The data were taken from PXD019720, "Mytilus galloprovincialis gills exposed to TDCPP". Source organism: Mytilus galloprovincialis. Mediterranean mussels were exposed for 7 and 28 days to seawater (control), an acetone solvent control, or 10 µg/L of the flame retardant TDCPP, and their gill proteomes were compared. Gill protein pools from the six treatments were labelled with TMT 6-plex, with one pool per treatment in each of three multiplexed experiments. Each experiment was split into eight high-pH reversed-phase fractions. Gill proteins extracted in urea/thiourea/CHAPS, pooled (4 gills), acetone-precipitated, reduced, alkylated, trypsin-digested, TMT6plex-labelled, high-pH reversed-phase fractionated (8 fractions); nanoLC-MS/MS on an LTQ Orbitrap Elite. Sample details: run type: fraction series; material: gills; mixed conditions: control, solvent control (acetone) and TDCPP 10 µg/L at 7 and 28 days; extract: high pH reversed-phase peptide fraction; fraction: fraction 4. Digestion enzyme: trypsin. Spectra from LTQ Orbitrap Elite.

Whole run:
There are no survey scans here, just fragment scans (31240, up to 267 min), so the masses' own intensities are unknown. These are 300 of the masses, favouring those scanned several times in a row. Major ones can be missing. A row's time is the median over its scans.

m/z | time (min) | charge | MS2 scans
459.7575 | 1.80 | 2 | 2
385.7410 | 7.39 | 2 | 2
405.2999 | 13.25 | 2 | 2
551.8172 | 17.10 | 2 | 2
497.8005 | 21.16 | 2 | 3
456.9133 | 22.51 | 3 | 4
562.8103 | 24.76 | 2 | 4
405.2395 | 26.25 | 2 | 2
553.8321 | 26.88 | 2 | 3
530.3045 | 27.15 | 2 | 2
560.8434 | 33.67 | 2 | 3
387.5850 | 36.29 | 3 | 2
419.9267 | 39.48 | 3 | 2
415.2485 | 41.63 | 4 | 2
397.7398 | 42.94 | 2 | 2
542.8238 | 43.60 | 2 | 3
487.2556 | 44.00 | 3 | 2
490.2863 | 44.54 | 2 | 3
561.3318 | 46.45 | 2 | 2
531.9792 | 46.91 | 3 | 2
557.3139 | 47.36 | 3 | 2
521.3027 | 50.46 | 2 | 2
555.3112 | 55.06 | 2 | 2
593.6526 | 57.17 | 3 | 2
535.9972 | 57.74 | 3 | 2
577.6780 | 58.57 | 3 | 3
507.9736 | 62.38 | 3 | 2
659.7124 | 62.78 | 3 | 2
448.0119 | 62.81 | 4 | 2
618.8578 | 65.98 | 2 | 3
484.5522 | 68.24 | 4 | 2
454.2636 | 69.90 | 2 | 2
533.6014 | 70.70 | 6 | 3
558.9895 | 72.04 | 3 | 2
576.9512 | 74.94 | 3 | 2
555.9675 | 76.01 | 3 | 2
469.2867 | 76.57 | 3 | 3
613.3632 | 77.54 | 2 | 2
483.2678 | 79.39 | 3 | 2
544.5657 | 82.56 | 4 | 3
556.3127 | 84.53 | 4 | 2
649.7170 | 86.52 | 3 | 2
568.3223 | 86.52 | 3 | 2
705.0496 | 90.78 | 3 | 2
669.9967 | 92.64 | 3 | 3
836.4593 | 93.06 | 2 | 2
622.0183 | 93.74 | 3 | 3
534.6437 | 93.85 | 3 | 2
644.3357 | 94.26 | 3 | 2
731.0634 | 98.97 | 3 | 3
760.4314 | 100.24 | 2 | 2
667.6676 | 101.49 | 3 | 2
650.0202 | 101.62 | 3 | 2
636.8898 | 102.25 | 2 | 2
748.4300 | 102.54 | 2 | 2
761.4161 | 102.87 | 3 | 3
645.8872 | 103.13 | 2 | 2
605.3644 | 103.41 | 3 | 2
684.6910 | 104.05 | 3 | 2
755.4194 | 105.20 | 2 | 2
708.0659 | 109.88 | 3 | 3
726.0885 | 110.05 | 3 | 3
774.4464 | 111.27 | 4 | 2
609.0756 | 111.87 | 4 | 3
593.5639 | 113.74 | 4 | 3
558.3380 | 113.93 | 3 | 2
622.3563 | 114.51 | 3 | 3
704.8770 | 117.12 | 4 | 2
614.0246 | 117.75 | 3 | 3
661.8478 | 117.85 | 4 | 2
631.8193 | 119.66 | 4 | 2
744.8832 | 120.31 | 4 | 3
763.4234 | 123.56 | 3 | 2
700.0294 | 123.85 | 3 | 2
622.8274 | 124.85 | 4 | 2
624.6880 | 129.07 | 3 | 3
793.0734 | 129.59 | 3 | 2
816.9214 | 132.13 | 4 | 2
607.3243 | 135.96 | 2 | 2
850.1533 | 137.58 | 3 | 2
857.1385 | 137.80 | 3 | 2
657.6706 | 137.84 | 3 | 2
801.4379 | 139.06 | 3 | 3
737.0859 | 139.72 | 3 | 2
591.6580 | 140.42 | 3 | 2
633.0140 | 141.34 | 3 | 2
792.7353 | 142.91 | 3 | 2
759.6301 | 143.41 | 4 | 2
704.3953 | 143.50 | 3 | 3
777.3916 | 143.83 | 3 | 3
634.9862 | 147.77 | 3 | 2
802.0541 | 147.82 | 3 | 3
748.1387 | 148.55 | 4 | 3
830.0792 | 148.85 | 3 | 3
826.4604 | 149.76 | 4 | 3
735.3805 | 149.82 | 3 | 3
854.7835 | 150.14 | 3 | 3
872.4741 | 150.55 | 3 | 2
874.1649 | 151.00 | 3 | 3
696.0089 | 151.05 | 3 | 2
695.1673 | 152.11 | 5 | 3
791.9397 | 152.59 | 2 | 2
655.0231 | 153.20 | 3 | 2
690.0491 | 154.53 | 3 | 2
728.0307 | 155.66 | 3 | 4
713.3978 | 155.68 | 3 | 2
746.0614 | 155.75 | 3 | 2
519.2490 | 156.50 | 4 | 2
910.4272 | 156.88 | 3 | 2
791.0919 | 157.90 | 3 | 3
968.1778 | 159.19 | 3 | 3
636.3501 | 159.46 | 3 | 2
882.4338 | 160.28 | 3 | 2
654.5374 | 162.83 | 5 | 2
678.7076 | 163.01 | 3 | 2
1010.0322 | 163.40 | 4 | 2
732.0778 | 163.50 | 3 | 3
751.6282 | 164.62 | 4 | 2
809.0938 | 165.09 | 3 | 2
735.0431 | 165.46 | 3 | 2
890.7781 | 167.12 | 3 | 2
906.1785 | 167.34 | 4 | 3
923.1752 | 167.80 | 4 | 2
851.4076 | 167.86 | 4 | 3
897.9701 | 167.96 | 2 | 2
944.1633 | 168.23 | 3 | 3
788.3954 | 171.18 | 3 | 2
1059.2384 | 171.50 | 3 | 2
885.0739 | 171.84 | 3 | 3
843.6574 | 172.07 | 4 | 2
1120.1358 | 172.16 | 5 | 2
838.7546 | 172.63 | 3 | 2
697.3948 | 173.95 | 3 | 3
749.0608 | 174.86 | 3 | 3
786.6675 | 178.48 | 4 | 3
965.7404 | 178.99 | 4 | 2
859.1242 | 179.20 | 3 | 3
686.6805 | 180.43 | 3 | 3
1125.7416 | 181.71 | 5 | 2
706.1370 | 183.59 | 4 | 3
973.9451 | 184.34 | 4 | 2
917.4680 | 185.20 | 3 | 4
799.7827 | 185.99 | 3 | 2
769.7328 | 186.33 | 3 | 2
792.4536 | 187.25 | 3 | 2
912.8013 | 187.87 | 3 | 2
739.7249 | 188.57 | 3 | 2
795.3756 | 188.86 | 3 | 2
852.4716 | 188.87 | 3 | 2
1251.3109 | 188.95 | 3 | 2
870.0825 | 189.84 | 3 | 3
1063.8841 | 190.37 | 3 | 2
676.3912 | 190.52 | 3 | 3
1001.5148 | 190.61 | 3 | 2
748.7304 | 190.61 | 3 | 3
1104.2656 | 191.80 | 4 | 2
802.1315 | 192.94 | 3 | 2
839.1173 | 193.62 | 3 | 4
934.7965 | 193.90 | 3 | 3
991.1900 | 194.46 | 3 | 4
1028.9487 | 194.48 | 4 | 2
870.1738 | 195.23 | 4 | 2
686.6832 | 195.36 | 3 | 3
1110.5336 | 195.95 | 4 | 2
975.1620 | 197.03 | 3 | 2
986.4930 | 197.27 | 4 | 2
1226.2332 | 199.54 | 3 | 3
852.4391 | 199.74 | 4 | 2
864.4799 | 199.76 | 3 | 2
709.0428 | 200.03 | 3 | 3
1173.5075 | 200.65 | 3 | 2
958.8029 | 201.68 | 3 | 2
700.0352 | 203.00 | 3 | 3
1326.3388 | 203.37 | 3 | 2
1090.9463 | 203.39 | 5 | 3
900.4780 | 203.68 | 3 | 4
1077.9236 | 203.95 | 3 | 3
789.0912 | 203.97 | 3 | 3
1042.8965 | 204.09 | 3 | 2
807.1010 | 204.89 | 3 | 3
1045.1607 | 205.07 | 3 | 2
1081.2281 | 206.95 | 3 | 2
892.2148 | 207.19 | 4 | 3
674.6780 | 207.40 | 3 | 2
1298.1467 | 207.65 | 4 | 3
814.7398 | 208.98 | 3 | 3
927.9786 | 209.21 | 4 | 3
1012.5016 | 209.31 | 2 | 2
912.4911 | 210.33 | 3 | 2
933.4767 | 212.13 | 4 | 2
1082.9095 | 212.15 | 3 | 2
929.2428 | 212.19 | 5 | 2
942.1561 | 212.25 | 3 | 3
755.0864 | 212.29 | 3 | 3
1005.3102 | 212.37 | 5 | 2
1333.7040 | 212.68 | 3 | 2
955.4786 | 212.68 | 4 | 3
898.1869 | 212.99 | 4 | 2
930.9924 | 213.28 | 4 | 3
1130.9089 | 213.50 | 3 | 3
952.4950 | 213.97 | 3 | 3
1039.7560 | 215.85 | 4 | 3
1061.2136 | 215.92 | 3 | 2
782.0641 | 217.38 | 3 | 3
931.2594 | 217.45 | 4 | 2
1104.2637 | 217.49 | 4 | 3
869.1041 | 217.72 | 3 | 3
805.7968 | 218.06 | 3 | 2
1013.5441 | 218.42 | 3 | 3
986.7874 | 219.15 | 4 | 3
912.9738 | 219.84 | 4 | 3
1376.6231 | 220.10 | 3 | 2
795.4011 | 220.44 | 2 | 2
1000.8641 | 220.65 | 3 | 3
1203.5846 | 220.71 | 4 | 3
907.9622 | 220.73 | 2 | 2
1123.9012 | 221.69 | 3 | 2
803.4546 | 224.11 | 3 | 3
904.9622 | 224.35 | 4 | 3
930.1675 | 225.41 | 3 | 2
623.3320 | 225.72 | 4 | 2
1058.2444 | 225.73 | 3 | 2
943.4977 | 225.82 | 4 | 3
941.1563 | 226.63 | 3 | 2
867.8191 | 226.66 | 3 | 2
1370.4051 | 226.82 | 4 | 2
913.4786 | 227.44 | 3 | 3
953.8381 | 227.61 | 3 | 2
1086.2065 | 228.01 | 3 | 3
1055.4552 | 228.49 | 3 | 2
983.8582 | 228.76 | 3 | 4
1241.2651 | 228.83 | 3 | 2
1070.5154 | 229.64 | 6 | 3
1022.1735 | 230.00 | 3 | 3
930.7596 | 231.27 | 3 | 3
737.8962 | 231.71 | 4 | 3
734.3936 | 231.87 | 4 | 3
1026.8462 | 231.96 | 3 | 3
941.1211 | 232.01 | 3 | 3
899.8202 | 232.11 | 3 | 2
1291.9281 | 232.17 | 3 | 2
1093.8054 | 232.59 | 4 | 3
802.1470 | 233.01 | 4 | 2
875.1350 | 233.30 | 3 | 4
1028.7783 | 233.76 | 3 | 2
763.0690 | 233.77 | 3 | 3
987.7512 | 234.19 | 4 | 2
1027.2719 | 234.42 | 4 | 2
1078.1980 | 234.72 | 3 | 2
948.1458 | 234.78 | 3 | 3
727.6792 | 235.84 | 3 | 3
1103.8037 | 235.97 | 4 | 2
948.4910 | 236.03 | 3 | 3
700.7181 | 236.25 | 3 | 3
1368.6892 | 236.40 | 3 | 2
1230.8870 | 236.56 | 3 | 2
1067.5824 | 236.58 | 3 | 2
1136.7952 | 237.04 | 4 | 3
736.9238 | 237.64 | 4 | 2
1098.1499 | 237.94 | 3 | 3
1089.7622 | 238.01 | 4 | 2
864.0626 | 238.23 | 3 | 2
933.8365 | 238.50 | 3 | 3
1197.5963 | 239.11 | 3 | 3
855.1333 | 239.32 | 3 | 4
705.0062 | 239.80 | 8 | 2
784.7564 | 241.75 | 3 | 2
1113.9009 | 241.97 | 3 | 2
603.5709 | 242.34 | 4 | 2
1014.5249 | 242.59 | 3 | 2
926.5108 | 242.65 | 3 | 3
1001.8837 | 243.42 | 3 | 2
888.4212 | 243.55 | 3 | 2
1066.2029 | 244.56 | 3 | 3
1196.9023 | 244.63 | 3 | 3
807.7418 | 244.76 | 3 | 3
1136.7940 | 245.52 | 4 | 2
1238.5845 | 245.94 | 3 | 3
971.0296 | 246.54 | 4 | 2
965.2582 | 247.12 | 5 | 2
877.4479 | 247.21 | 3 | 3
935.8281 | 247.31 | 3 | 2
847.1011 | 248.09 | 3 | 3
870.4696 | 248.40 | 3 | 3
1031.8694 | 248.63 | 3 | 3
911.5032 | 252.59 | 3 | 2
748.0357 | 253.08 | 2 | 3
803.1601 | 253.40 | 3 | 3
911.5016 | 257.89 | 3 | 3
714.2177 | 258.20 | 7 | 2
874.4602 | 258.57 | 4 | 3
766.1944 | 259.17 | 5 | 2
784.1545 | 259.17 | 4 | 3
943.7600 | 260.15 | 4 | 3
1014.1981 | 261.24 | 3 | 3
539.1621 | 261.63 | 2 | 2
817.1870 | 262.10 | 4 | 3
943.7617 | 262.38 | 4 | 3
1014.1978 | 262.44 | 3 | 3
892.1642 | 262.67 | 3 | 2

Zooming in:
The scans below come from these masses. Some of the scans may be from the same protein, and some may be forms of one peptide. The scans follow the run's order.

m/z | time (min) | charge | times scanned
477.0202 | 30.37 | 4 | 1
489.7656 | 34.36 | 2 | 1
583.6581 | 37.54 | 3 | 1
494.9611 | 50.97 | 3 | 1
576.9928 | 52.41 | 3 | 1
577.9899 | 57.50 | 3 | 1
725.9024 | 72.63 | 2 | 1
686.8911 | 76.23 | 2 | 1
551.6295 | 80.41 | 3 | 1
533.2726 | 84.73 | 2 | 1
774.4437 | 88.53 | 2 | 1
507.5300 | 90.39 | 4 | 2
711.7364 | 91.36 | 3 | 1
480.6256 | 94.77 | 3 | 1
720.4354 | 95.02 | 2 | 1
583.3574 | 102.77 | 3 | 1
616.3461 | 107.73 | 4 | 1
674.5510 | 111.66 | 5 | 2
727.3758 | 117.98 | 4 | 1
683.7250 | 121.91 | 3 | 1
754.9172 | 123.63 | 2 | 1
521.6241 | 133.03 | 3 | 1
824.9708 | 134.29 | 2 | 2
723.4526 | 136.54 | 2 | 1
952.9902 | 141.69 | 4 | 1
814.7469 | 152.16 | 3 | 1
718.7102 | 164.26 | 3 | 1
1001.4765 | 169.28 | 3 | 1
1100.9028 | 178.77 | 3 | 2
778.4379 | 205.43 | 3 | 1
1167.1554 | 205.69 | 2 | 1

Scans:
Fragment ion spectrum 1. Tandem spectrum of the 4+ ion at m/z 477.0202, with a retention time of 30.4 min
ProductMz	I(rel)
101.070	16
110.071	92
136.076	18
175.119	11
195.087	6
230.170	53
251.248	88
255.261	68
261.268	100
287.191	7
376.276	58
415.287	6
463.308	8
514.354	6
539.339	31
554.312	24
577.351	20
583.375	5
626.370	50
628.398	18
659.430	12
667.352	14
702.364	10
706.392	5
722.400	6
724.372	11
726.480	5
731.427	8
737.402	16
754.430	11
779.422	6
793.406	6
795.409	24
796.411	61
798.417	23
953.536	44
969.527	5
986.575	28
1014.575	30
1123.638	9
Identified fragments: 376.276 (y1) | 539.339 (y2) | 626.370 (y3) | 754.430 (y4) | 1014.575 (b6) | 737.402 (y4-17) | 101.070 (Imm-Q) | 110.071 (Imm-H) | 136.076 (Imm-Y) | 230.170 (intact tag)
Peptide candidates:
- RK[TMT6plex]LEEEHQSYK[TMT6plex] (confident, 99%)

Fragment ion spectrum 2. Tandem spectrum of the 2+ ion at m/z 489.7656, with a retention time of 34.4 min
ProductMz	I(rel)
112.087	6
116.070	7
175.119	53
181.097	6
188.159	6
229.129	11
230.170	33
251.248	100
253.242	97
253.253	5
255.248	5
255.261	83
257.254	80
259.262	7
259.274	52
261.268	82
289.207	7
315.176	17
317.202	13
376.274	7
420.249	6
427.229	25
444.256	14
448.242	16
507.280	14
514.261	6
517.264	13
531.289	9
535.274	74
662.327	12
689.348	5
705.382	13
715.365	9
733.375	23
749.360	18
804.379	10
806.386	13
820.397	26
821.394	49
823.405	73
Identified fragments: 175.119 (y1) | 444.256 (y4) | 531.289 (y5) | 662.327 (y6) | 317.202 (b1) | 448.242 (b2) | 535.274 (b3) | 733.375 (b5) | 229.129 (y2-17) | 427.229 (y4-17) | 514.261 (y5-17) | 517.264 (b3-18) | 715.365 (b5-18) | 289.207 (a1) | 420.249 (a2) | 507.280 (a3) | 705.382 (a5) | 112.087 (Imm-R-17) | 230.170 (intact tag)
Peptide candidates:
- [TMT6plex]-SMSPTAR (confident, 98%)

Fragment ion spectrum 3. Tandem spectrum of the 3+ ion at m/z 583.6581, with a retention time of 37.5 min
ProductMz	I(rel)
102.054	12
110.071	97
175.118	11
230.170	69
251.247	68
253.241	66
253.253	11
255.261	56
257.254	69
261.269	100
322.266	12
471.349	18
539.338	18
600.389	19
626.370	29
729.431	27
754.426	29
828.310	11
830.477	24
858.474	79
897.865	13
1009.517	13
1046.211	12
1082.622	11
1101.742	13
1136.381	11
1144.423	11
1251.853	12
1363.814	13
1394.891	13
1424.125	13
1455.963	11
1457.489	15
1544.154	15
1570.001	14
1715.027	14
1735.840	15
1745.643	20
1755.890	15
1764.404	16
Against scan 1, this peptide measures about 156.10 Da lighter. The peaks in common include scan 1's y2, y3 and y4. Shifted by that mass: that scan's b6 to 858.474 (b5 here).
Identified fragments: 539.338 (y2) | 626.370 (y3) | 754.426 (y4) | 471.349 (b2) | 600.389 (b3) | 729.431 (b4) | 858.474 (b5) | 830.477 (a5) | 102.054 (Imm-E) | 110.071 (Imm-H) | 230.170 (intact tag)
Peptide candidates:
- K[TMT6plex]LEEEHQSYK[TMT6plex] (probable, 95%)

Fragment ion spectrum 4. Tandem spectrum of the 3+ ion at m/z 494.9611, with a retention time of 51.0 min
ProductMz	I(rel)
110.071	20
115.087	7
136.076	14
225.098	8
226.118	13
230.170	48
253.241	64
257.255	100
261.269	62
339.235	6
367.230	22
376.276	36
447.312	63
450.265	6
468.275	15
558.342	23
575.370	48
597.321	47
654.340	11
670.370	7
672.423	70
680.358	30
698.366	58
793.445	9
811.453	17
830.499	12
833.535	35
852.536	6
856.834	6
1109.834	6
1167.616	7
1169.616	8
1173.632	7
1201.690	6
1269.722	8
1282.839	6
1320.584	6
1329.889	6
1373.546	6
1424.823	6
Identified fragments: 376.276 (y1) | 447.312 (y2) | 575.370 (y3) | 672.423 (y4) | 367.230 (b1) | 468.275 (b2) | 597.321 (b3) | 698.366 (b4) | 811.453 (b5) | 558.342 (y3-17) | 450.265 (b2-18) | 680.358 (b4-18) | 793.445 (b5-18) | 339.235 (a1) | 670.370 (a4) | 226.118 (int PQ) | 110.071 (Imm-H) | 230.170 (intact tag)
Peptide candidates:
- [TMT6plex]-HTETLPQAK[TMT6plex] (confident, 99%)

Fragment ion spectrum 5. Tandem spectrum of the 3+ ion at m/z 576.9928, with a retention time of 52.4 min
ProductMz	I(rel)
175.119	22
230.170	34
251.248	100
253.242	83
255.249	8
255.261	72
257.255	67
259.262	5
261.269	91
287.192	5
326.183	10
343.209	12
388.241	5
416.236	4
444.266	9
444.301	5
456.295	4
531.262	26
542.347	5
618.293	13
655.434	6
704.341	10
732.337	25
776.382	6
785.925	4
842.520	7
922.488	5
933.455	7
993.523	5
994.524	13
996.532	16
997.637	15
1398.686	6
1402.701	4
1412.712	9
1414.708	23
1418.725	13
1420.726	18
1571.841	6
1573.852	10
Identified fragments: 175.119 (y1) | 343.209 (y3) | 456.295 (y4) | 997.637 (y7) | 287.192 (b1) | 416.236 (b2) | 531.262 (b3) | 618.293 (b4) | 732.337 (b5) | 326.183 (y3-17) | 388.241 (a2) | 704.341 (a5) | 230.170 (intact tag)
Peptide candidates:
- [TMT6plex]-GEDSNPSK[TMT6plex]IPAR (confident, 99%)

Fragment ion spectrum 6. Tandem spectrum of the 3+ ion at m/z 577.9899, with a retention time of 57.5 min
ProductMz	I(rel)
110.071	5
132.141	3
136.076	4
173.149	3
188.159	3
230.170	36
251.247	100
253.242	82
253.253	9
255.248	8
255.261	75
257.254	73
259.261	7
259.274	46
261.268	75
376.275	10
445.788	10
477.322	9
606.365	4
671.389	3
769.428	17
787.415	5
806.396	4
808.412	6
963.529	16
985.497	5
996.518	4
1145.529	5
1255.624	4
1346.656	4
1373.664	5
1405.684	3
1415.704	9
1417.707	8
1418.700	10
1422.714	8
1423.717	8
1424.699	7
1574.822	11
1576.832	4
Identified fragments: 376.275 (y1) | 477.322 (y2) | 606.365 (y3) | 769.428 (y4) | 985.497 (y6) | 1145.529 (y7) | 963.529 (b4) | 1255.624 (b6) | 136.076 (Imm-Y) | 230.170 (intact tag)
Peptide candidates:
- [TMT6plex]-K[TMT6plex]C[Carbamidomethyl]TDYETK[TMT6plex] (probable, 90%)

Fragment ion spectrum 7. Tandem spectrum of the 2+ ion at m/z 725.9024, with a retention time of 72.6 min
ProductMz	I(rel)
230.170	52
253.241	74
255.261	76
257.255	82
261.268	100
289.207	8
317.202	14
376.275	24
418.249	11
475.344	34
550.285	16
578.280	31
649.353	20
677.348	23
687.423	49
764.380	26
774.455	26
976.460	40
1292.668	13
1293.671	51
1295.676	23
Identified fragments: 376.275 (y1) | 475.344 (y2) | 687.423 (y4) | 774.455 (y5) | 317.202 (b1) | 418.249 (b2) | 578.280 (b3) | 677.348 (b4) | 764.380 (b5) | 976.460 (b7) | 289.207 (a1) | 550.285 (a3) | 649.353 (a4) | 230.170 (intact tag)
Peptide candidates:
- [TMT6plex]-STC[Carbamidomethyl]VSPDVK[TMT6plex] (confident, 99%)

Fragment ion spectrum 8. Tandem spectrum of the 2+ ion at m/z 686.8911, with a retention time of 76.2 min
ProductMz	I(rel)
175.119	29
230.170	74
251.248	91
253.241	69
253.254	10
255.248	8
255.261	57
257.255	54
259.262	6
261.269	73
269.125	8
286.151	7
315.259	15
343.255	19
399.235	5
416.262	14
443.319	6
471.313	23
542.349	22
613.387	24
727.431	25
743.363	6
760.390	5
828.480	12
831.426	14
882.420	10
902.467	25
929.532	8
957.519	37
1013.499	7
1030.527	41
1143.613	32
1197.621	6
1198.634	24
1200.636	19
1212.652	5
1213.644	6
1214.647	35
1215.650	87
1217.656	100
Identified fragments: 175.119 (y1) | 416.262 (y3) | 760.390 (y6) | 831.426 (y7) | 902.467 (y8) | 1030.527 (y9) | 343.255 (b1) | 471.313 (b2) | 542.349 (b3) | 613.387 (b4) | 727.431 (b5) | 828.480 (b6) | 957.519 (b7) | 286.151 (y2-17) | 399.235 (y3-17) | 743.363 (y6-17) | 1013.499 (y9-17) | 315.259 (a1) | 443.319 (a2) | 230.170 (intact tag)
Peptide candidates:
- [TMT6plex]-LQAANTELQR (confident, 99%)

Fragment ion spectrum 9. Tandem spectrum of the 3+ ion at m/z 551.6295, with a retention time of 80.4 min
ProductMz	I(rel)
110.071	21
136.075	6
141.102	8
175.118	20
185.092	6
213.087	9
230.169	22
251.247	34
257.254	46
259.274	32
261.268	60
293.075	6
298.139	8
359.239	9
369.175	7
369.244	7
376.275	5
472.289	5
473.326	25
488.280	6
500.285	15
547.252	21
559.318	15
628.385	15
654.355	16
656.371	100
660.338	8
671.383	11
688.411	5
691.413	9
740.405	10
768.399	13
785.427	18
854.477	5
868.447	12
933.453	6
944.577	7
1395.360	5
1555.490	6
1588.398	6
Identified fragments: 175.118 (y1) | 359.239 (y3) | 488.280 (y4) | 559.318 (y5) | 656.371 (y6) | 868.447 (y8) | 671.383 (b4) | 785.427 (b5) | 500.285 (b2-17) | 654.355 (b4-17) | 768.399 (b5-17) | 298.139 (int PAE) | 369.175 (int PAEA) | 230.169 (intact tag)
Peptide candidates:
- [TMT6plex]-RMPGNPDPAEALR (confident, 99%)

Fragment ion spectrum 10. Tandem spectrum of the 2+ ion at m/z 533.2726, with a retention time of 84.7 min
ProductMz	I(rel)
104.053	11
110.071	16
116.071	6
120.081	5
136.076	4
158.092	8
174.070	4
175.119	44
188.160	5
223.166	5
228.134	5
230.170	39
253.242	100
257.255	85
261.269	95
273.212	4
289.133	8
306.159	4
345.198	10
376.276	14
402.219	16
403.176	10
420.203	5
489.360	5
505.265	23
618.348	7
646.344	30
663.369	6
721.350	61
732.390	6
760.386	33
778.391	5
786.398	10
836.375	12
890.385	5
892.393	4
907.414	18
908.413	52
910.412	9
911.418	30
Identified fragments: 175.119 (y1) | 306.159 (y2) | 420.203 (y3) | 721.350 (y6) | 345.198 (b1) | 402.219 (b2) | 646.344 (b4) | 760.386 (b5) | 158.092 (y1-17) | 289.133 (y2-17) | 403.176 (y3-17) | 505.265 (a3) | 618.348 (a4) | 732.390 (a5) | 104.053 (Imm-M) | 230.170 (intact tag)
Peptide candidates:
- [TMT6plex]-DGMLNMR (confident, 98%)

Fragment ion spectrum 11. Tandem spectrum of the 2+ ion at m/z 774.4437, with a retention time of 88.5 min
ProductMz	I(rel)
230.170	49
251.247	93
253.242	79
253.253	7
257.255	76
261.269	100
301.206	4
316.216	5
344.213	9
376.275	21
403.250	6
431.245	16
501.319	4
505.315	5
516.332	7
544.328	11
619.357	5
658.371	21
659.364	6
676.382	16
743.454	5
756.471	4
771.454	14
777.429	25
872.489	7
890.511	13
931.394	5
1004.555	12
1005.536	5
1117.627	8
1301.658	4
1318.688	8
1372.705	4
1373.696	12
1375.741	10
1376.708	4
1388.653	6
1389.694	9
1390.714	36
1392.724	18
Identified fragments: 376.275 (y1) | 505.315 (y2) | 619.357 (y3) | 676.382 (y4) | 777.429 (y5) | 890.511 (y6) | 1004.555 (y7) | 344.213 (b1) | 431.245 (b2) | 544.328 (b3) | 658.371 (b4) | 771.454 (b5) | 316.216 (a1) | 403.250 (a2) | 516.332 (a3) | 230.170 (intact tag)
Peptide candidates:
- [TMT6plex]-NSLNLTGNEK[TMT6plex] (confident, 99%)

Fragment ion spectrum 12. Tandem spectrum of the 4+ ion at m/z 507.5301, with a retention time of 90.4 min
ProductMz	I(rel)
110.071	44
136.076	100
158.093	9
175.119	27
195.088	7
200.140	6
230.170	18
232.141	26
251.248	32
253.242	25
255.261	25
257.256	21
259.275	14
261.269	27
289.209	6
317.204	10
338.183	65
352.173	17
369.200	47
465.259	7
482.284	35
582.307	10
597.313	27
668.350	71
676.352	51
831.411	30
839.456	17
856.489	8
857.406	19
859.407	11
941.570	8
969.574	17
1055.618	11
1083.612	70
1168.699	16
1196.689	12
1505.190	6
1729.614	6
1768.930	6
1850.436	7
Identified fragments: 175.119 (y1) | 232.141 (y2) | 369.200 (y3) | 482.284 (y4) | 597.313 (y5) | 668.350 (y6) | 831.411 (y7) | 856.489 (b5) | 969.574 (b6) | 1083.612 (b7) | 1196.689 (b8) | 158.093 (y1-17) | 352.173 (y3-17) | 465.259 (y4-17) | 839.456 (b5-17) | 941.570 (a6) | 1055.618 (a7) | 1168.699 (a8) | 195.088 (int HG) | 110.071 (Imm-H) | 136.076 (Imm-Y) | 230.170 (intact tag)
Peptide candidates:
- [TMT6plex]-QRVENLNLYADIHGR (confident, 99%)

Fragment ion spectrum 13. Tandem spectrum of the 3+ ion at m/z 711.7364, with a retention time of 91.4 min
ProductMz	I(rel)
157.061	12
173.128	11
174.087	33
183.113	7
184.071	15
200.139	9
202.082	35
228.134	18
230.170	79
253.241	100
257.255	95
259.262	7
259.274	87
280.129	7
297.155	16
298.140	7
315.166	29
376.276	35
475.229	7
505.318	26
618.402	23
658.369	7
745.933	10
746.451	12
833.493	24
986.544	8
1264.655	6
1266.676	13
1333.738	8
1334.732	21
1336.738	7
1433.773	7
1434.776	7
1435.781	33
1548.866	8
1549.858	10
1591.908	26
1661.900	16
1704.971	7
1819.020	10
Identified fragments: 376.276 (y1) | 505.318 (y2) | 618.402 (y3) | 833.493 (y5) | 745.933 (y9(2+)) | 1591.908 (y10) | 1819.020 (y12) | 202.082 (b2) | 315.166 (b3) | 184.071 (b2-18) | 297.155 (b3-18) | 298.140 (b3-17) | 174.087 (a2) | 658.369 (int GNEK[TMT6plex]) | 230.170 (intact tag)
Peptide candidates:
- NSLNLTGNEK[TMT6plex]SQLEK[TMT6plex] (confident, 99%)

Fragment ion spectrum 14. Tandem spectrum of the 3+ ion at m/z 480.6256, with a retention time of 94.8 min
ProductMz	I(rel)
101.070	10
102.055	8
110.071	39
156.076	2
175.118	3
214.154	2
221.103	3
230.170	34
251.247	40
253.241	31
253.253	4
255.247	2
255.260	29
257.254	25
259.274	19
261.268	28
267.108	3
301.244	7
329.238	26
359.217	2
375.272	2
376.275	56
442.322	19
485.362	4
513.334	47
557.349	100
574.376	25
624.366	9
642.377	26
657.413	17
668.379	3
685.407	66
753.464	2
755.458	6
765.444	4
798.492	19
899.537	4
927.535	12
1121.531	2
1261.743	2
Identified fragments: 376.275 (y1) | 513.334 (y2) | 642.377 (y3) | 755.458 (y4) | 329.238 (b1) | 442.322 (b2) | 557.349 (b3) | 685.407 (b4) | 798.492 (b5) | 927.535 (b6) | 624.366 (y3-18) | 668.379 (b4-17) | 301.244 (a1) | 657.413 (a4) | 899.537 (a6) | 267.108 (int EH) | 101.070 (Imm-Q) | 102.055 (Imm-E) | 110.071 (Imm-H) | 230.170 (intact tag)
Peptide candidates:
- [TMT6plex]-VIDQLEHK[TMT6plex] (confident, 99%)

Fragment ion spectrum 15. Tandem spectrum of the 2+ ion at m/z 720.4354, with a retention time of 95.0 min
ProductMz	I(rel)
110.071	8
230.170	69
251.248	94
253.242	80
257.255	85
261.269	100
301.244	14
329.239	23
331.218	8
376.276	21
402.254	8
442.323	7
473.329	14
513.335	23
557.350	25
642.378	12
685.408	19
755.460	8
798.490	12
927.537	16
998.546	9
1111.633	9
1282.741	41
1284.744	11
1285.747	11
The same neutral mass as scan 14, at another charge and at about the same time. The peaks in common include scan 14's b3, b4, b5, b6, y1, y2, y3 and y4.
Identified fragments: 376.276 (y1) | 513.335 (y2) | 642.378 (y3) | 755.460 (y4) | 998.546 (y6) | 1111.633 (y7) | 329.239 (b1) | 442.323 (b2) | 557.350 (b3) | 685.408 (b4) | 798.490 (b5) | 927.537 (b6) | 301.244 (a1) | 110.071 (Imm-H) | 230.170 (intact tag)
Peptide candidates:
- [TMT6plex]-VIDQLEHK[TMT6plex] (confident, 99%)

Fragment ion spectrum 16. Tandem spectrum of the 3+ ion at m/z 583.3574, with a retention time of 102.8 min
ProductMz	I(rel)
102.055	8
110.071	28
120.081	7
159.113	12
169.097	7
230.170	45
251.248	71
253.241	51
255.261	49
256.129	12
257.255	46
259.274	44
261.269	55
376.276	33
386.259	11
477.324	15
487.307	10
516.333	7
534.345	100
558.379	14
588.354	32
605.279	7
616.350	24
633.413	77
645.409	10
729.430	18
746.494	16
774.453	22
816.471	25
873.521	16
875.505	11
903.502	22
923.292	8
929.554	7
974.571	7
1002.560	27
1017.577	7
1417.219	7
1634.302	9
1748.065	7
Identified fragments: 376.276 (y1) | 477.324 (y2) | 534.345 (y3) | 633.413 (y4) | 746.494 (y5) | 873.521 (b6) | 1002.560 (b7) | 516.333 (y3-18) | 169.097 (b2-18) | 256.129 (b3-18) | 159.113 (a2) | 974.571 (a7) | 1748.065 (precursor) | 558.379 (int SIK[TMT6plex]) | 616.350 (int K[TMT6plex]EE) | 645.409 (int SSIK[TMT6plex]) | 729.430 (int IK[TMT6plex]EE) | 102.055 (Imm-E) | 230.170 (intact tag)
Peptide candidates:
- VSSIK[TMT6plex]EELVGTK[TMT6plex] (confident, 99%)

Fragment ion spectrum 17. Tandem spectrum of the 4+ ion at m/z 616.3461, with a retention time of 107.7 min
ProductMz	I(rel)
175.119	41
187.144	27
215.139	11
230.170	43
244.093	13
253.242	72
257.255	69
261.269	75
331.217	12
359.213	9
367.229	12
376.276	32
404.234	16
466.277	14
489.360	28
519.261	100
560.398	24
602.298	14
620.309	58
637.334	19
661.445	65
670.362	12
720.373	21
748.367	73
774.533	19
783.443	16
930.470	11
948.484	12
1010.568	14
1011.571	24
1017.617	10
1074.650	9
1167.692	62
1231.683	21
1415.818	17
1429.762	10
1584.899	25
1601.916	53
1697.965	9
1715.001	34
Identified fragments: 175.119 (y1) | 1415.818 (y9) | 1601.916 (y11) | 1715.001 (y12) | 404.234 (b2) | 519.261 (b3) | 620.309 (b4) | 748.367 (b5) | 948.484 (b7) | 1584.899 (y11-17) | 1697.965 (y12-17) | 602.298 (b4-18) | 930.470 (b7-18) | 720.373 (a5) | 1231.683 (precursor(2+)) | 230.170 (intact tag)
Peptide candidates:
- [TMT6plex]-SSDTQLSVLLDREK[TMT6plex]QER (confident, 99%)

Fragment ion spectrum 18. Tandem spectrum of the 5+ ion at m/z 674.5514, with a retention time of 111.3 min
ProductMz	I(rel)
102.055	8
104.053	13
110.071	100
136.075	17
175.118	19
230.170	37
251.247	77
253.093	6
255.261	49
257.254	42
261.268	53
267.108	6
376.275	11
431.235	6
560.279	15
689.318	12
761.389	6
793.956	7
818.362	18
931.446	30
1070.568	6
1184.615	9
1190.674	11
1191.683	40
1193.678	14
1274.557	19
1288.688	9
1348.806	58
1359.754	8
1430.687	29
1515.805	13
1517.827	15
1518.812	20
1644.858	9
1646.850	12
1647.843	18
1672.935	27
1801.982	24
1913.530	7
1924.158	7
Identified fragments: 175.118 (y1) | 431.235 (y3) | 560.279 (y4) | 689.318 (y5) | 818.362 (y6) | 931.446 (y7) | 1672.935 (y12) | 1801.982 (y13) | 1070.568 (b7) | 1184.615 (b8) | 1430.687 (b10) | 102.055 (Imm-E) | 104.053 (Imm-M) | 110.071 (Imm-H) | 230.170 (intact tag)
Peptide candidates:
- [TMT6plex]-LRQEAENNMDHESALIK[TMT6plex]LEEEQQR (confident, 99%)

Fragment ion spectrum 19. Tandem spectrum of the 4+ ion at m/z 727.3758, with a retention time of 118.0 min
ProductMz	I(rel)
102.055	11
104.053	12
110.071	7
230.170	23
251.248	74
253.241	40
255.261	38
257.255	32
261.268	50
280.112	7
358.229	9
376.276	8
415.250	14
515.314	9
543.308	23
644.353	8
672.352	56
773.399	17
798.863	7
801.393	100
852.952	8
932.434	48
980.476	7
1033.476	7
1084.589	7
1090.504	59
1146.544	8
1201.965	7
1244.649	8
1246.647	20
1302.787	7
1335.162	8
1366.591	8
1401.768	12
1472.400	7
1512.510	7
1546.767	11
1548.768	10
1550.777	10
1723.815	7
Identified fragments: 376.276 (y1) | 1401.768 (y7) | 358.229 (b1) | 415.250 (b2) | 543.308 (b3) | 672.352 (b4) | 801.393 (b5) | 932.434 (b6) | 1033.476 (b7) | 1090.504 (b8) | 515.314 (a3) | 644.353 (a4) | 773.399 (a5) | 102.055 (Imm-E) | 104.053 (Imm-M) | 230.170 (intact tag)
Peptide candidates:
- [TMT6plex]-QGQEEMTGISSQYDFENK[TMT6plex]K[TMT6plex] (confident, 99%)

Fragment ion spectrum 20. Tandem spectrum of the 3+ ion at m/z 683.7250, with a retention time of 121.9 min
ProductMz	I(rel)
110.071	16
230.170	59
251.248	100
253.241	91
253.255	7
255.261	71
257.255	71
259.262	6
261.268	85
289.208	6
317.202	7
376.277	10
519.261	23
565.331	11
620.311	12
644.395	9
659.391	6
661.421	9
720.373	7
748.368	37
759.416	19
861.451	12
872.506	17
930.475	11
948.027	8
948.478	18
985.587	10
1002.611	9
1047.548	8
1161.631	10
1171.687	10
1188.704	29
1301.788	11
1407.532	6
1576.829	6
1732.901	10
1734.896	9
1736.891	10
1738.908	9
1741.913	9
Compared with scan 17, this peptide measures about 413.20 Da lighter. Shared peaks include scan 17's b3, b4, b5 and b7. Shifted by that mass: scan 17's y9 to 1002.611 (y6 here), y11 to 1188.704 (y8 here), y12 to 1301.788 (y9 here).
Identified fragments: 376.277 (y1) | 661.421 (y3) | 1002.611 (y6) | 1188.704 (y8) | 1301.788 (y9) | 317.202 (b1) | 519.261 (b3) | 620.311 (b4) | 748.368 (b5) | 861.451 (b6) | 948.478 (b7) | 1047.548 (b8) | 644.395 (y3-17) | 759.416 (y4-17) | 872.506 (y5-17) | 985.587 (y6-17) | 1171.687 (y8-17) | 930.475 (b7-18) | 289.208 (a1) | 720.373 (a5) | 230.170 (intact tag)
Peptide candidates:
- [TMT6plex]-SSDTQLSVLLDREK[TMT6plex] (confident, 99%)

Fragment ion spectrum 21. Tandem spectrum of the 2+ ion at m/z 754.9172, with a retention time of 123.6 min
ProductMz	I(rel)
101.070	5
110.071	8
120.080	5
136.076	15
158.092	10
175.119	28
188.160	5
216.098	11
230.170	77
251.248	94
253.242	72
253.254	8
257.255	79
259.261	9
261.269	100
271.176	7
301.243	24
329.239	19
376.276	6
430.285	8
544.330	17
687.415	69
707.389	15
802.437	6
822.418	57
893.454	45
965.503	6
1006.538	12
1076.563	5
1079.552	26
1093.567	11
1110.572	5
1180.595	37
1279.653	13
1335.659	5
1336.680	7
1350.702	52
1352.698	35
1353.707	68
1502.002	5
Identified fragments: 175.119 (y1) | 687.415 (y6) | 802.437 (y7) | 965.503 (y8) | 1079.552 (y9) | 1180.595 (y10) | 329.239 (b1) | 430.285 (b2) | 544.330 (b3) | 707.389 (b4) | 822.418 (b5) | 893.454 (b6) | 1006.538 (b7) | 1093.567 (b8) | 158.092 (y1-17) | 271.176 (y2-17) | 301.243 (a1) | 101.070 (Imm-Q) | 136.076 (Imm-Y) | 230.170 (intact tag)
Peptide candidates:
- [TMT6plex]-VTNYDALSQLR (confident, 99%)

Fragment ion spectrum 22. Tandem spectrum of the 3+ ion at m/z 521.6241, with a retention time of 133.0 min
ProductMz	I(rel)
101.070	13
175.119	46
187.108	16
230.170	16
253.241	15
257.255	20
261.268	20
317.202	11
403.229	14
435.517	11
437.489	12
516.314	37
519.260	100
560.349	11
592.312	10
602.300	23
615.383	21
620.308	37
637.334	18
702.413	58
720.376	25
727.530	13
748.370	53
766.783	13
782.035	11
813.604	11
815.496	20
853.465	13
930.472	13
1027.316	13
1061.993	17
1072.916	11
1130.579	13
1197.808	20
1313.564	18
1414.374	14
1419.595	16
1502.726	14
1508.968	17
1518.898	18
Compared with scan 20, the neutral mass is about 486.30 Da lighter. The peaks in common include scan 20's b1, b3, b4 and b5. Moved by the same mass: that scan's y3 to 175.119 (y1 here), y6 to 516.314 (y4 here), y8 to 702.413 (y6 here), y9 to 815.496 (y7 here).
Identified fragments: 175.119 (y1) | 403.229 (y3) | 516.314 (y4) | 615.383 (y5) | 702.413 (y6) | 815.496 (y7) | 317.202 (b1) | 519.260 (b3) | 620.308 (b4) | 748.370 (b5) | 602.300 (b4-18) | 930.472 (b7-18) | 592.312 (a4) | 720.376 (a5) | 187.108 (int SV) | 101.070 (Imm-Q) | 230.170 (intact tag)
Peptide candidates:
- [TMT6plex]-SSDTQLSVLLDR (confident, 99%)

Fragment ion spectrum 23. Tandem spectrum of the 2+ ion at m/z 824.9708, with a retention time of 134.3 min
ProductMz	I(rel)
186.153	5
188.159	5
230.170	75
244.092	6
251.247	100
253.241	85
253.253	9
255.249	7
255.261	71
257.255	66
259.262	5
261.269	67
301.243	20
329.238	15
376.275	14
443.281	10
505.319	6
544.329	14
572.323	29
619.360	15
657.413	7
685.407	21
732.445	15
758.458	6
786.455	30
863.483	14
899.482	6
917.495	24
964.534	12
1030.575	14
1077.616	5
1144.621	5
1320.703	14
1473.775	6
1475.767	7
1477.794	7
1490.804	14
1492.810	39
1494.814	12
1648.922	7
Identified fragments: 376.275 (y1) | 505.319 (y2) | 619.360 (y3) | 732.445 (y4) | 863.483 (y5) | 964.534 (y6) | 1077.616 (y7) | 1320.703 (y9) | 329.238 (b1) | 443.281 (b2) | 572.323 (b3) | 685.407 (b4) | 786.455 (b5) | 917.495 (b6) | 1030.575 (b7) | 1144.621 (b8) | 899.482 (b6-18) | 301.243 (a1) | 544.329 (a3) | 657.413 (a4) | 758.458 (a5) | 1648.922 (precursor) | 230.170 (intact tag)
Peptide candidates:
- [TMT6plex]-VNELTMLNEK[TMT6plex] (confident, 99%)

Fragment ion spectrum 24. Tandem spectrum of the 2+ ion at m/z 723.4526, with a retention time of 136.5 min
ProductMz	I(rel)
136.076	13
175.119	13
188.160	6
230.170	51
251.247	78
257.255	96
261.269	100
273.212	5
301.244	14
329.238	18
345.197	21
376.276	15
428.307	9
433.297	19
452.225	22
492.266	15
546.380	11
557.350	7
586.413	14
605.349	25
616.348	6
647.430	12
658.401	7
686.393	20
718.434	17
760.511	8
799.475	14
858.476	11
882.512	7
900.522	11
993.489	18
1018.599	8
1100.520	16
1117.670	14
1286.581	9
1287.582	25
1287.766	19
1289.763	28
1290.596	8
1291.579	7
Identified fragments: 376.276 (y1) | 433.297 (y2) | 546.380 (y3) | 647.430 (y4) | 760.511 (y5) | 1018.599 (y7) | 1117.670 (y8) | 329.238 (b1) | 428.307 (b2) | 557.350 (b3) | 686.393 (b4) | 799.475 (b5) | 900.522 (b6) | 882.512 (b6-18) | 301.244 (a1) | 658.401 (a4) | 230.170 (intact tag)
Peptide candidates:
- [TMT6plex]-VVEELTIGK[TMT6plex] (confident, 99%)

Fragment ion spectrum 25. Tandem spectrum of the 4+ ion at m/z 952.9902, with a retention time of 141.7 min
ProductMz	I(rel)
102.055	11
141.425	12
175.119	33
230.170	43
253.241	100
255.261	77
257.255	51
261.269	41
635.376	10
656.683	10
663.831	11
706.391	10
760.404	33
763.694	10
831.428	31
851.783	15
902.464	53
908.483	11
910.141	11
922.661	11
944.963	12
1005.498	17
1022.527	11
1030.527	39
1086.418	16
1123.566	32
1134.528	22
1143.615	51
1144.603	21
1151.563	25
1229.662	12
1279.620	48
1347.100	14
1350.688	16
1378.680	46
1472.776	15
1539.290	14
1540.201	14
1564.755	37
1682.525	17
Relative to scan 8, this peptide measures about 2436.16 Da heavier. Shared peaks include that scan's y1, y6, y7, y8 and y9.
Identified fragments: 175.119 (y1) | 760.404 (y6) | 831.428 (y7) | 902.464 (y8) | 1030.527 (y9) | 1143.615 (y10) | 908.483 (b5) | 1022.527 (b6) | 1151.563 (b7) | 1279.620 (b8) | 1378.680 (b9) | 1564.755 (b11) | 1005.498 (b6-17) | 1134.528 (b7-17) | 1123.566 (a7) | 102.055 (Imm-E) | 230.170 (intact tag)
Peptide candidates:
- [TMT6plex]-VRYEMNEQVEGLQMENEK[TMT6plex]LQAANTELQR (probable, 90%)

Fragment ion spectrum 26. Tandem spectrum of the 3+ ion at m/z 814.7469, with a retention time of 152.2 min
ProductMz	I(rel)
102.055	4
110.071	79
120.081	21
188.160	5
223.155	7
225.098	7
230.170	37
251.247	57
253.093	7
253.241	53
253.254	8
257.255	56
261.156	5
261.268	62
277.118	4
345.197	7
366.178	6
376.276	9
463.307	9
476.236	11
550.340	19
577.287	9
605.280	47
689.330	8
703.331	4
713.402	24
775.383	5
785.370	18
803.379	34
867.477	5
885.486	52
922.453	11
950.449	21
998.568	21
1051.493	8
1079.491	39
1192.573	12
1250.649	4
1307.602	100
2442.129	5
Identified fragments: 376.276 (y1) | 463.307 (y2) | 550.340 (y3) | 713.402 (y4) | 885.486 (y6) | 998.568 (y7) | 1250.649 (y9) | 345.197 (b1) | 476.236 (b2) | 605.280 (b3) | 803.379 (b5) | 950.449 (b6) | 1079.491 (b7) | 1192.573 (b8) | 1307.602 (b9) | 223.155 (y2-18(2+)) | 867.477 (y6-18) | 785.370 (b5-18) | 577.287 (a3) | 775.383 (a5) | 922.453 (a6) | 1051.493 (a7) | 225.098 (int DH-28) | 253.093 (int DH) | 277.118 (int FE) | 366.178 (int LDH) | 703.331 (int PTFELD) | 102.055 (Imm-E) | 110.071 (Imm-H) | 120.081 (Imm-F) | 230.170 (intact tag)
Peptide candidates:
- [TMT6plex]-DMEPTFELDHLATYSSK[TMT6plex] (confident, 99%)

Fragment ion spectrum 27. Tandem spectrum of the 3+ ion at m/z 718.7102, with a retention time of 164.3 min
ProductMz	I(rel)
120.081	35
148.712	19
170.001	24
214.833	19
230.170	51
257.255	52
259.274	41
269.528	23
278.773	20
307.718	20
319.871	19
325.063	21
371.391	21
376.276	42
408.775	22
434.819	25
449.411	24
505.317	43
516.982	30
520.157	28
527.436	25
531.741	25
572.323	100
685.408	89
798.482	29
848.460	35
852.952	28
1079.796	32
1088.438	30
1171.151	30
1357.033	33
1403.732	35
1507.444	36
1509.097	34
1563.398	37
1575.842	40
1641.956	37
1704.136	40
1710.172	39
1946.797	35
Identified fragments: 376.276 (y1) | 505.317 (y2) | 848.460 (y5) | 572.323 (b3) | 685.408 (b4) | 798.482 (b5) | 120.081 (Imm-F) | 230.170 (intact tag)
Peptide candidates:
- [TMT6plex]-DVQILNSC[Carbamidomethyl]FDDIEK[TMT6plex] (probable, 90%)

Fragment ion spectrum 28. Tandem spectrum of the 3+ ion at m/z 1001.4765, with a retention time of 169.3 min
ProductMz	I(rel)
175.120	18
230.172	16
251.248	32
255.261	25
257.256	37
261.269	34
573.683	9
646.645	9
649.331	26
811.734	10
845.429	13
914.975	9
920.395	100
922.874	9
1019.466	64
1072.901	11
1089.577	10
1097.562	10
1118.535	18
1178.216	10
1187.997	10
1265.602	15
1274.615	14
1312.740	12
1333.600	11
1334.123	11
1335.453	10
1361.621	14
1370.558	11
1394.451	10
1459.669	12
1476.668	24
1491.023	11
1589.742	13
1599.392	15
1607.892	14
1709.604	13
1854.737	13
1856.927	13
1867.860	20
Identified fragments: 175.120 (y1) | 649.331 (y5) | 1089.577 (y9) | 920.395 (b7) | 1019.466 (b8) | 1118.535 (b9) | 1265.602 (b10) | 845.429 (y7-17) | 1274.615 (y11-17) | 1476.668 (y13-17) | 1589.742 (y14-17) | 1867.860 (y16-17) | 230.172 (intact tag)
Peptide candidates:
- [TMT6plex]-AC[Carbamidomethyl]SGEADVVFMLDSSDNIGRPTFER (probable, 90%)

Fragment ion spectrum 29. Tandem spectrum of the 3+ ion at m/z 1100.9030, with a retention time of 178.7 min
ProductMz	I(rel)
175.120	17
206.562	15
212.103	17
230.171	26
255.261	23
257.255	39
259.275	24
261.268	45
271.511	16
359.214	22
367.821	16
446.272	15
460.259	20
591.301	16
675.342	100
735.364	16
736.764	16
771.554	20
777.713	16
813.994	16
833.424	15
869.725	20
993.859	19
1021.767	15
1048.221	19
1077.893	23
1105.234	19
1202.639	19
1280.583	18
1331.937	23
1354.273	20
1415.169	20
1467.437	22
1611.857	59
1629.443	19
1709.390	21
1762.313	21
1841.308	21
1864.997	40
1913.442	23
Identified fragments: 175.120 (y1) | 675.342 (y6) | 1202.639 (y11) | 1611.857 (y15) | 1864.997 (y18) | 359.214 (b1) | 460.259 (b2) | 591.301 (b3) | 1280.583 (b10) | 230.171 (intact tag)
Peptide candidates:
- [TMT6plex]-ETMLTTSN[Deamidated]GDRPGVPNVVVIVTDGESNIR (probable, 85%)

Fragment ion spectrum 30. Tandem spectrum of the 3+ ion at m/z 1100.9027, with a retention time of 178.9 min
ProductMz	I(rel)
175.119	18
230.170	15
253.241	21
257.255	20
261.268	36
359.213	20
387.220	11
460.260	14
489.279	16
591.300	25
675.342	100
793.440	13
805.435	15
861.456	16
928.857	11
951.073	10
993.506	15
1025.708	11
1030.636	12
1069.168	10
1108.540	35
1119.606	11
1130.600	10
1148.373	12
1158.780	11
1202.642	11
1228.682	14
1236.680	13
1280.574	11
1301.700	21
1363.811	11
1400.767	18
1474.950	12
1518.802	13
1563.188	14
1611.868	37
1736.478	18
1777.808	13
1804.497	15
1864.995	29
The same precursor as scan 29 and at about the same time. Shared peaks include scan 29's b2, b3, b10, y1, y6, y11, y15 and y18.
Identified fragments: 175.119 (y1) | 489.279 (y4) | 675.342 (y6) | 1202.642 (y11) | 1301.700 (y12) | 1400.767 (y13) | 1611.868 (y15) | 1864.995 (y18) | 359.213 (b1) | 460.260 (b2) | 591.300 (b3) | 805.435 (b5) | 993.506 (b7) | 1108.540 (b8) | 1280.574 (b10) | 230.170 (intact tag)
Peptide candidates:
- [TMT6plex]-ETMLTTSN[Deamidated]GDRPGVPNVVVIVTDGESNIR (probable, 90%)

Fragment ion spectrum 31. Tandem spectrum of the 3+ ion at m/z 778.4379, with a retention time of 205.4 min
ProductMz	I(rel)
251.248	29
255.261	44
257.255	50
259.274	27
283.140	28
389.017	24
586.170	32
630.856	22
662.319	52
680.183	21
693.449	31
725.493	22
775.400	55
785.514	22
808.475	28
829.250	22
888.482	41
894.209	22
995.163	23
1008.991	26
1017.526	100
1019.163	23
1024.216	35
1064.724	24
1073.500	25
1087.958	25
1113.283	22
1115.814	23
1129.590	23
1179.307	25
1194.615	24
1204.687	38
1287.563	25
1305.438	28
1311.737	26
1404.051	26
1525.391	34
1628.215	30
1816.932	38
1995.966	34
Identified fragments: 693.449 (y4) | 808.475 (y5) | 662.319 (b4) | 775.400 (b5) | 888.482 (b6) | 1017.526 (b7) | 283.140 (int PGQ)
Peptide candidates:
- [TMT6plex]-SESELLELPGQIDFGLK[TMT6plex] (probable, 90%)

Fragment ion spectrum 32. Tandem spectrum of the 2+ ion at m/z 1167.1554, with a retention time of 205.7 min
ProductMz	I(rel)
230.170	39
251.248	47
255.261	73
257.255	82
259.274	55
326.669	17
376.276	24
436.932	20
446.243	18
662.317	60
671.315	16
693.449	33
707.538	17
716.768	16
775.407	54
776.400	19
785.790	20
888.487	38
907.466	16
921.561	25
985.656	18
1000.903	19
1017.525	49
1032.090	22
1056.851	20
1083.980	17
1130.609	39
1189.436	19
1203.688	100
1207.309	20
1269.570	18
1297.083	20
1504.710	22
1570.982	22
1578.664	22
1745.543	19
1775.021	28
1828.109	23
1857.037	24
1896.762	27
The same neutral mass as scan 31, at another charge and at about the same time. Recurring here: scan 31's b4, b5, b6, b7 and y4.
Identified fragments: 376.276 (y1) | 693.449 (y4) | 921.561 (y6) | 1203.688 (y9) | 446.243 (b2) | 662.317 (b4) | 775.407 (b5) | 888.487 (b6) | 1017.525 (b7) | 1130.609 (b8) | 230.170 (intact tag)
Peptide candidates:
- [TMT6plex]-SESELLELPGQIDFGLK[TMT6plex] (confident, 98%)

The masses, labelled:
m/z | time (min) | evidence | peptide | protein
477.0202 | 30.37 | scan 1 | RK[TMT6plex]LEEEHQSYK[TMT6plex] | Rootletin (A0A8B6DTX0)
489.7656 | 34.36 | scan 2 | [TMT6plex]-SMSPTAR | Rootletin (A0A8B6DTX0)
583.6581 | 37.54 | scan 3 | K[TMT6plex]LEEEHQSYK[TMT6plex] | Rootletin (A0A8B6DTX0)
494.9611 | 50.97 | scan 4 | [TMT6plex]-HTETLPQAK[TMT6plex] | Collagen, type VI, alpha (A0A8B6H779)
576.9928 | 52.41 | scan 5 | [TMT6plex]-GEDSNPSK[TMT6plex]IPAR | Rootletin (A0A8B6DTX0)
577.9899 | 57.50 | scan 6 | [TMT6plex]-K[TMT6plex]C[Carbamidomethyl]TDYETK[TMT6plex] | Rootletin (A0A8B6DTX0)
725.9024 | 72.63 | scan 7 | [TMT6plex]-STC[Carbamidomethyl]VSPDVK[TMT6plex] | Translocon-associated protein subunit delta (A0A8B6GCA5)
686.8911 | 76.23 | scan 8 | [TMT6plex]-LQAANTELQR | Rootletin (A0A8B6DTX0)
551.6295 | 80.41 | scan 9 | [TMT6plex]-RMPGNPDPAEALR | Collagen, type VI, alpha (A0A8B6H779)
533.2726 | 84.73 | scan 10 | [TMT6plex]-DGMLNMR | Epidermal growth factor receptor kinase substrate 8 (A0A8B6GM96)
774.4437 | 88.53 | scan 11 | [TMT6plex]-NSLNLTGNEK[TMT6plex] | Rootletin (A0A8B6DTX0)
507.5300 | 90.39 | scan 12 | [TMT6plex]-QRVENLNLYADIHGR | Translocon-associated protein subunit delta (A0A8B6GCA5)
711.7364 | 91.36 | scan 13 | NSLNLTGNEK[TMT6plex]SQLEK[TMT6plex] | Rootletin (A0A8B6DTX0)
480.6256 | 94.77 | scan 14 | [TMT6plex]-VIDQLEHK[TMT6plex] | Rootletin (A0A8B6DTX0)
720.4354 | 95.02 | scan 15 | [TMT6plex]-VIDQLEHK[TMT6plex] | Rootletin (A0A8B6DTX0)
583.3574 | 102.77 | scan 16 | VSSIK[TMT6plex]EELVGTK[TMT6plex] | Rootletin (A0A8B6DTX0)
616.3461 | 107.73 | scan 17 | [TMT6plex]-SSDTQLSVLLDREK[TMT6plex]QER | Rootletin (A0A8B6DTX0)
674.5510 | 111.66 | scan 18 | [TMT6plex]-LRQEAENNMDHESALIK[TMT6plex]LEEEQQR | Rootletin (A0A8B6DTX0)
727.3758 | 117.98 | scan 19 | [TMT6plex]-QGQEEMTGISSQYDFENK[TMT6plex]K[TMT6plex] | non-specific serine/threonine protein kinase (A0A8B6EE61)
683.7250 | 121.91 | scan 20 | [TMT6plex]-SSDTQLSVLLDREK[TMT6plex] | Rootletin (A0A8B6DTX0)
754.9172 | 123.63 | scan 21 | [TMT6plex]-VTNYDALSQLR | Collagen, type VI, alpha (A0A8B6H779)
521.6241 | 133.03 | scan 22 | [TMT6plex]-SSDTQLSVLLDR | Rootletin (A0A8B6DTX0)
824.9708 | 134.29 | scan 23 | [TMT6plex]-VNELTMLNEK[TMT6plex] | Rootletin (A0A8B6DTX0)
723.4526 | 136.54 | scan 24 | [TMT6plex]-VVEELTIGK[TMT6plex] | Collagen, type VI, alpha (A0A8B6H779)
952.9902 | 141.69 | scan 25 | [TMT6plex]-VRYEMNEQVEGLQMENEK[TMT6plex]LQAANTELQR | Rootletin (A0A8B6DTX0)
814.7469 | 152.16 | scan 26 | [TMT6plex]-DMEPTFELDHLATYSSK[TMT6plex] | Epidermal growth factor receptor kinase substrate 8 (A0A8B6GM96)
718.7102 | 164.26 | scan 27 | [TMT6plex]-DVQILNSC[Carbamidomethyl]FDDIEK[TMT6plex] | Epidermal growth factor receptor kinase substrate 8 (A0A8B6GM96)
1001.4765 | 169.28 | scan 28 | [TMT6plex]-AC[Carbamidomethyl]SGEADVVFMLDSSDNIGRPTFER | Collagen, type VI, alpha (A0A8B6H779)
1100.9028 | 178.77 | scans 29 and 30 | [TMT6plex]-ETMLTTSN[Deamidated]GDRPGVPNVVVIVTDGESNIR | Collagen, type VI, alpha (A0A8B6H779)
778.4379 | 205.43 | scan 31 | [TMT6plex]-SESELLELPGQIDFGLK[TMT6plex] | Collagen, type VI, alpha (A0A8B6H779)
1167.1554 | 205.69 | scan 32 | [TMT6plex]-SESELLELPGQIDFGLK[TMT6plex] | Collagen, type VI, alpha (A0A8B6H779)

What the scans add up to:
- Scans 1, 2, 3, 5, 6, 8, 11, 13, 14, 15, 16, 17, 18, 20, 22, 23 and 25: 16 peptides of Rootletin (MGAL_10B030738, A0A8B6DTX0). These scans cover residues 64-75, 170-180, 210-217, 243-266, 386-402, 434-443, 527-533, 635-677 and 706-725 of its 1630 residues.
- Scans 4, 9, 21, 24, 28, 29, 30, 31 and 32: 7 peptides of Collagen, type VI, alpha (MGAL_10B022863, A0A8B6H779). These scans cover residues 5303-5319, 5450-5487, 5525-5535, 5583-5607, 5884-5896 and 6063-6071 of its 6443 residues.
- Scans 7 and 12: 2 peptides of Translocon-associated protein subunit delta (MGAL_10B033427, A0A8B6GCA5). These scans cover residues 23-31 and 58-72 of its 173 residues.
- Scans 10, 26 and 27: 3 peptides of Epidermal growth factor receptor kinase substrate 8 (MGAL_10B049922, A0A8B6GM96). These scans cover residues 51-67, 233-246 and 283-289 of its 988 residues.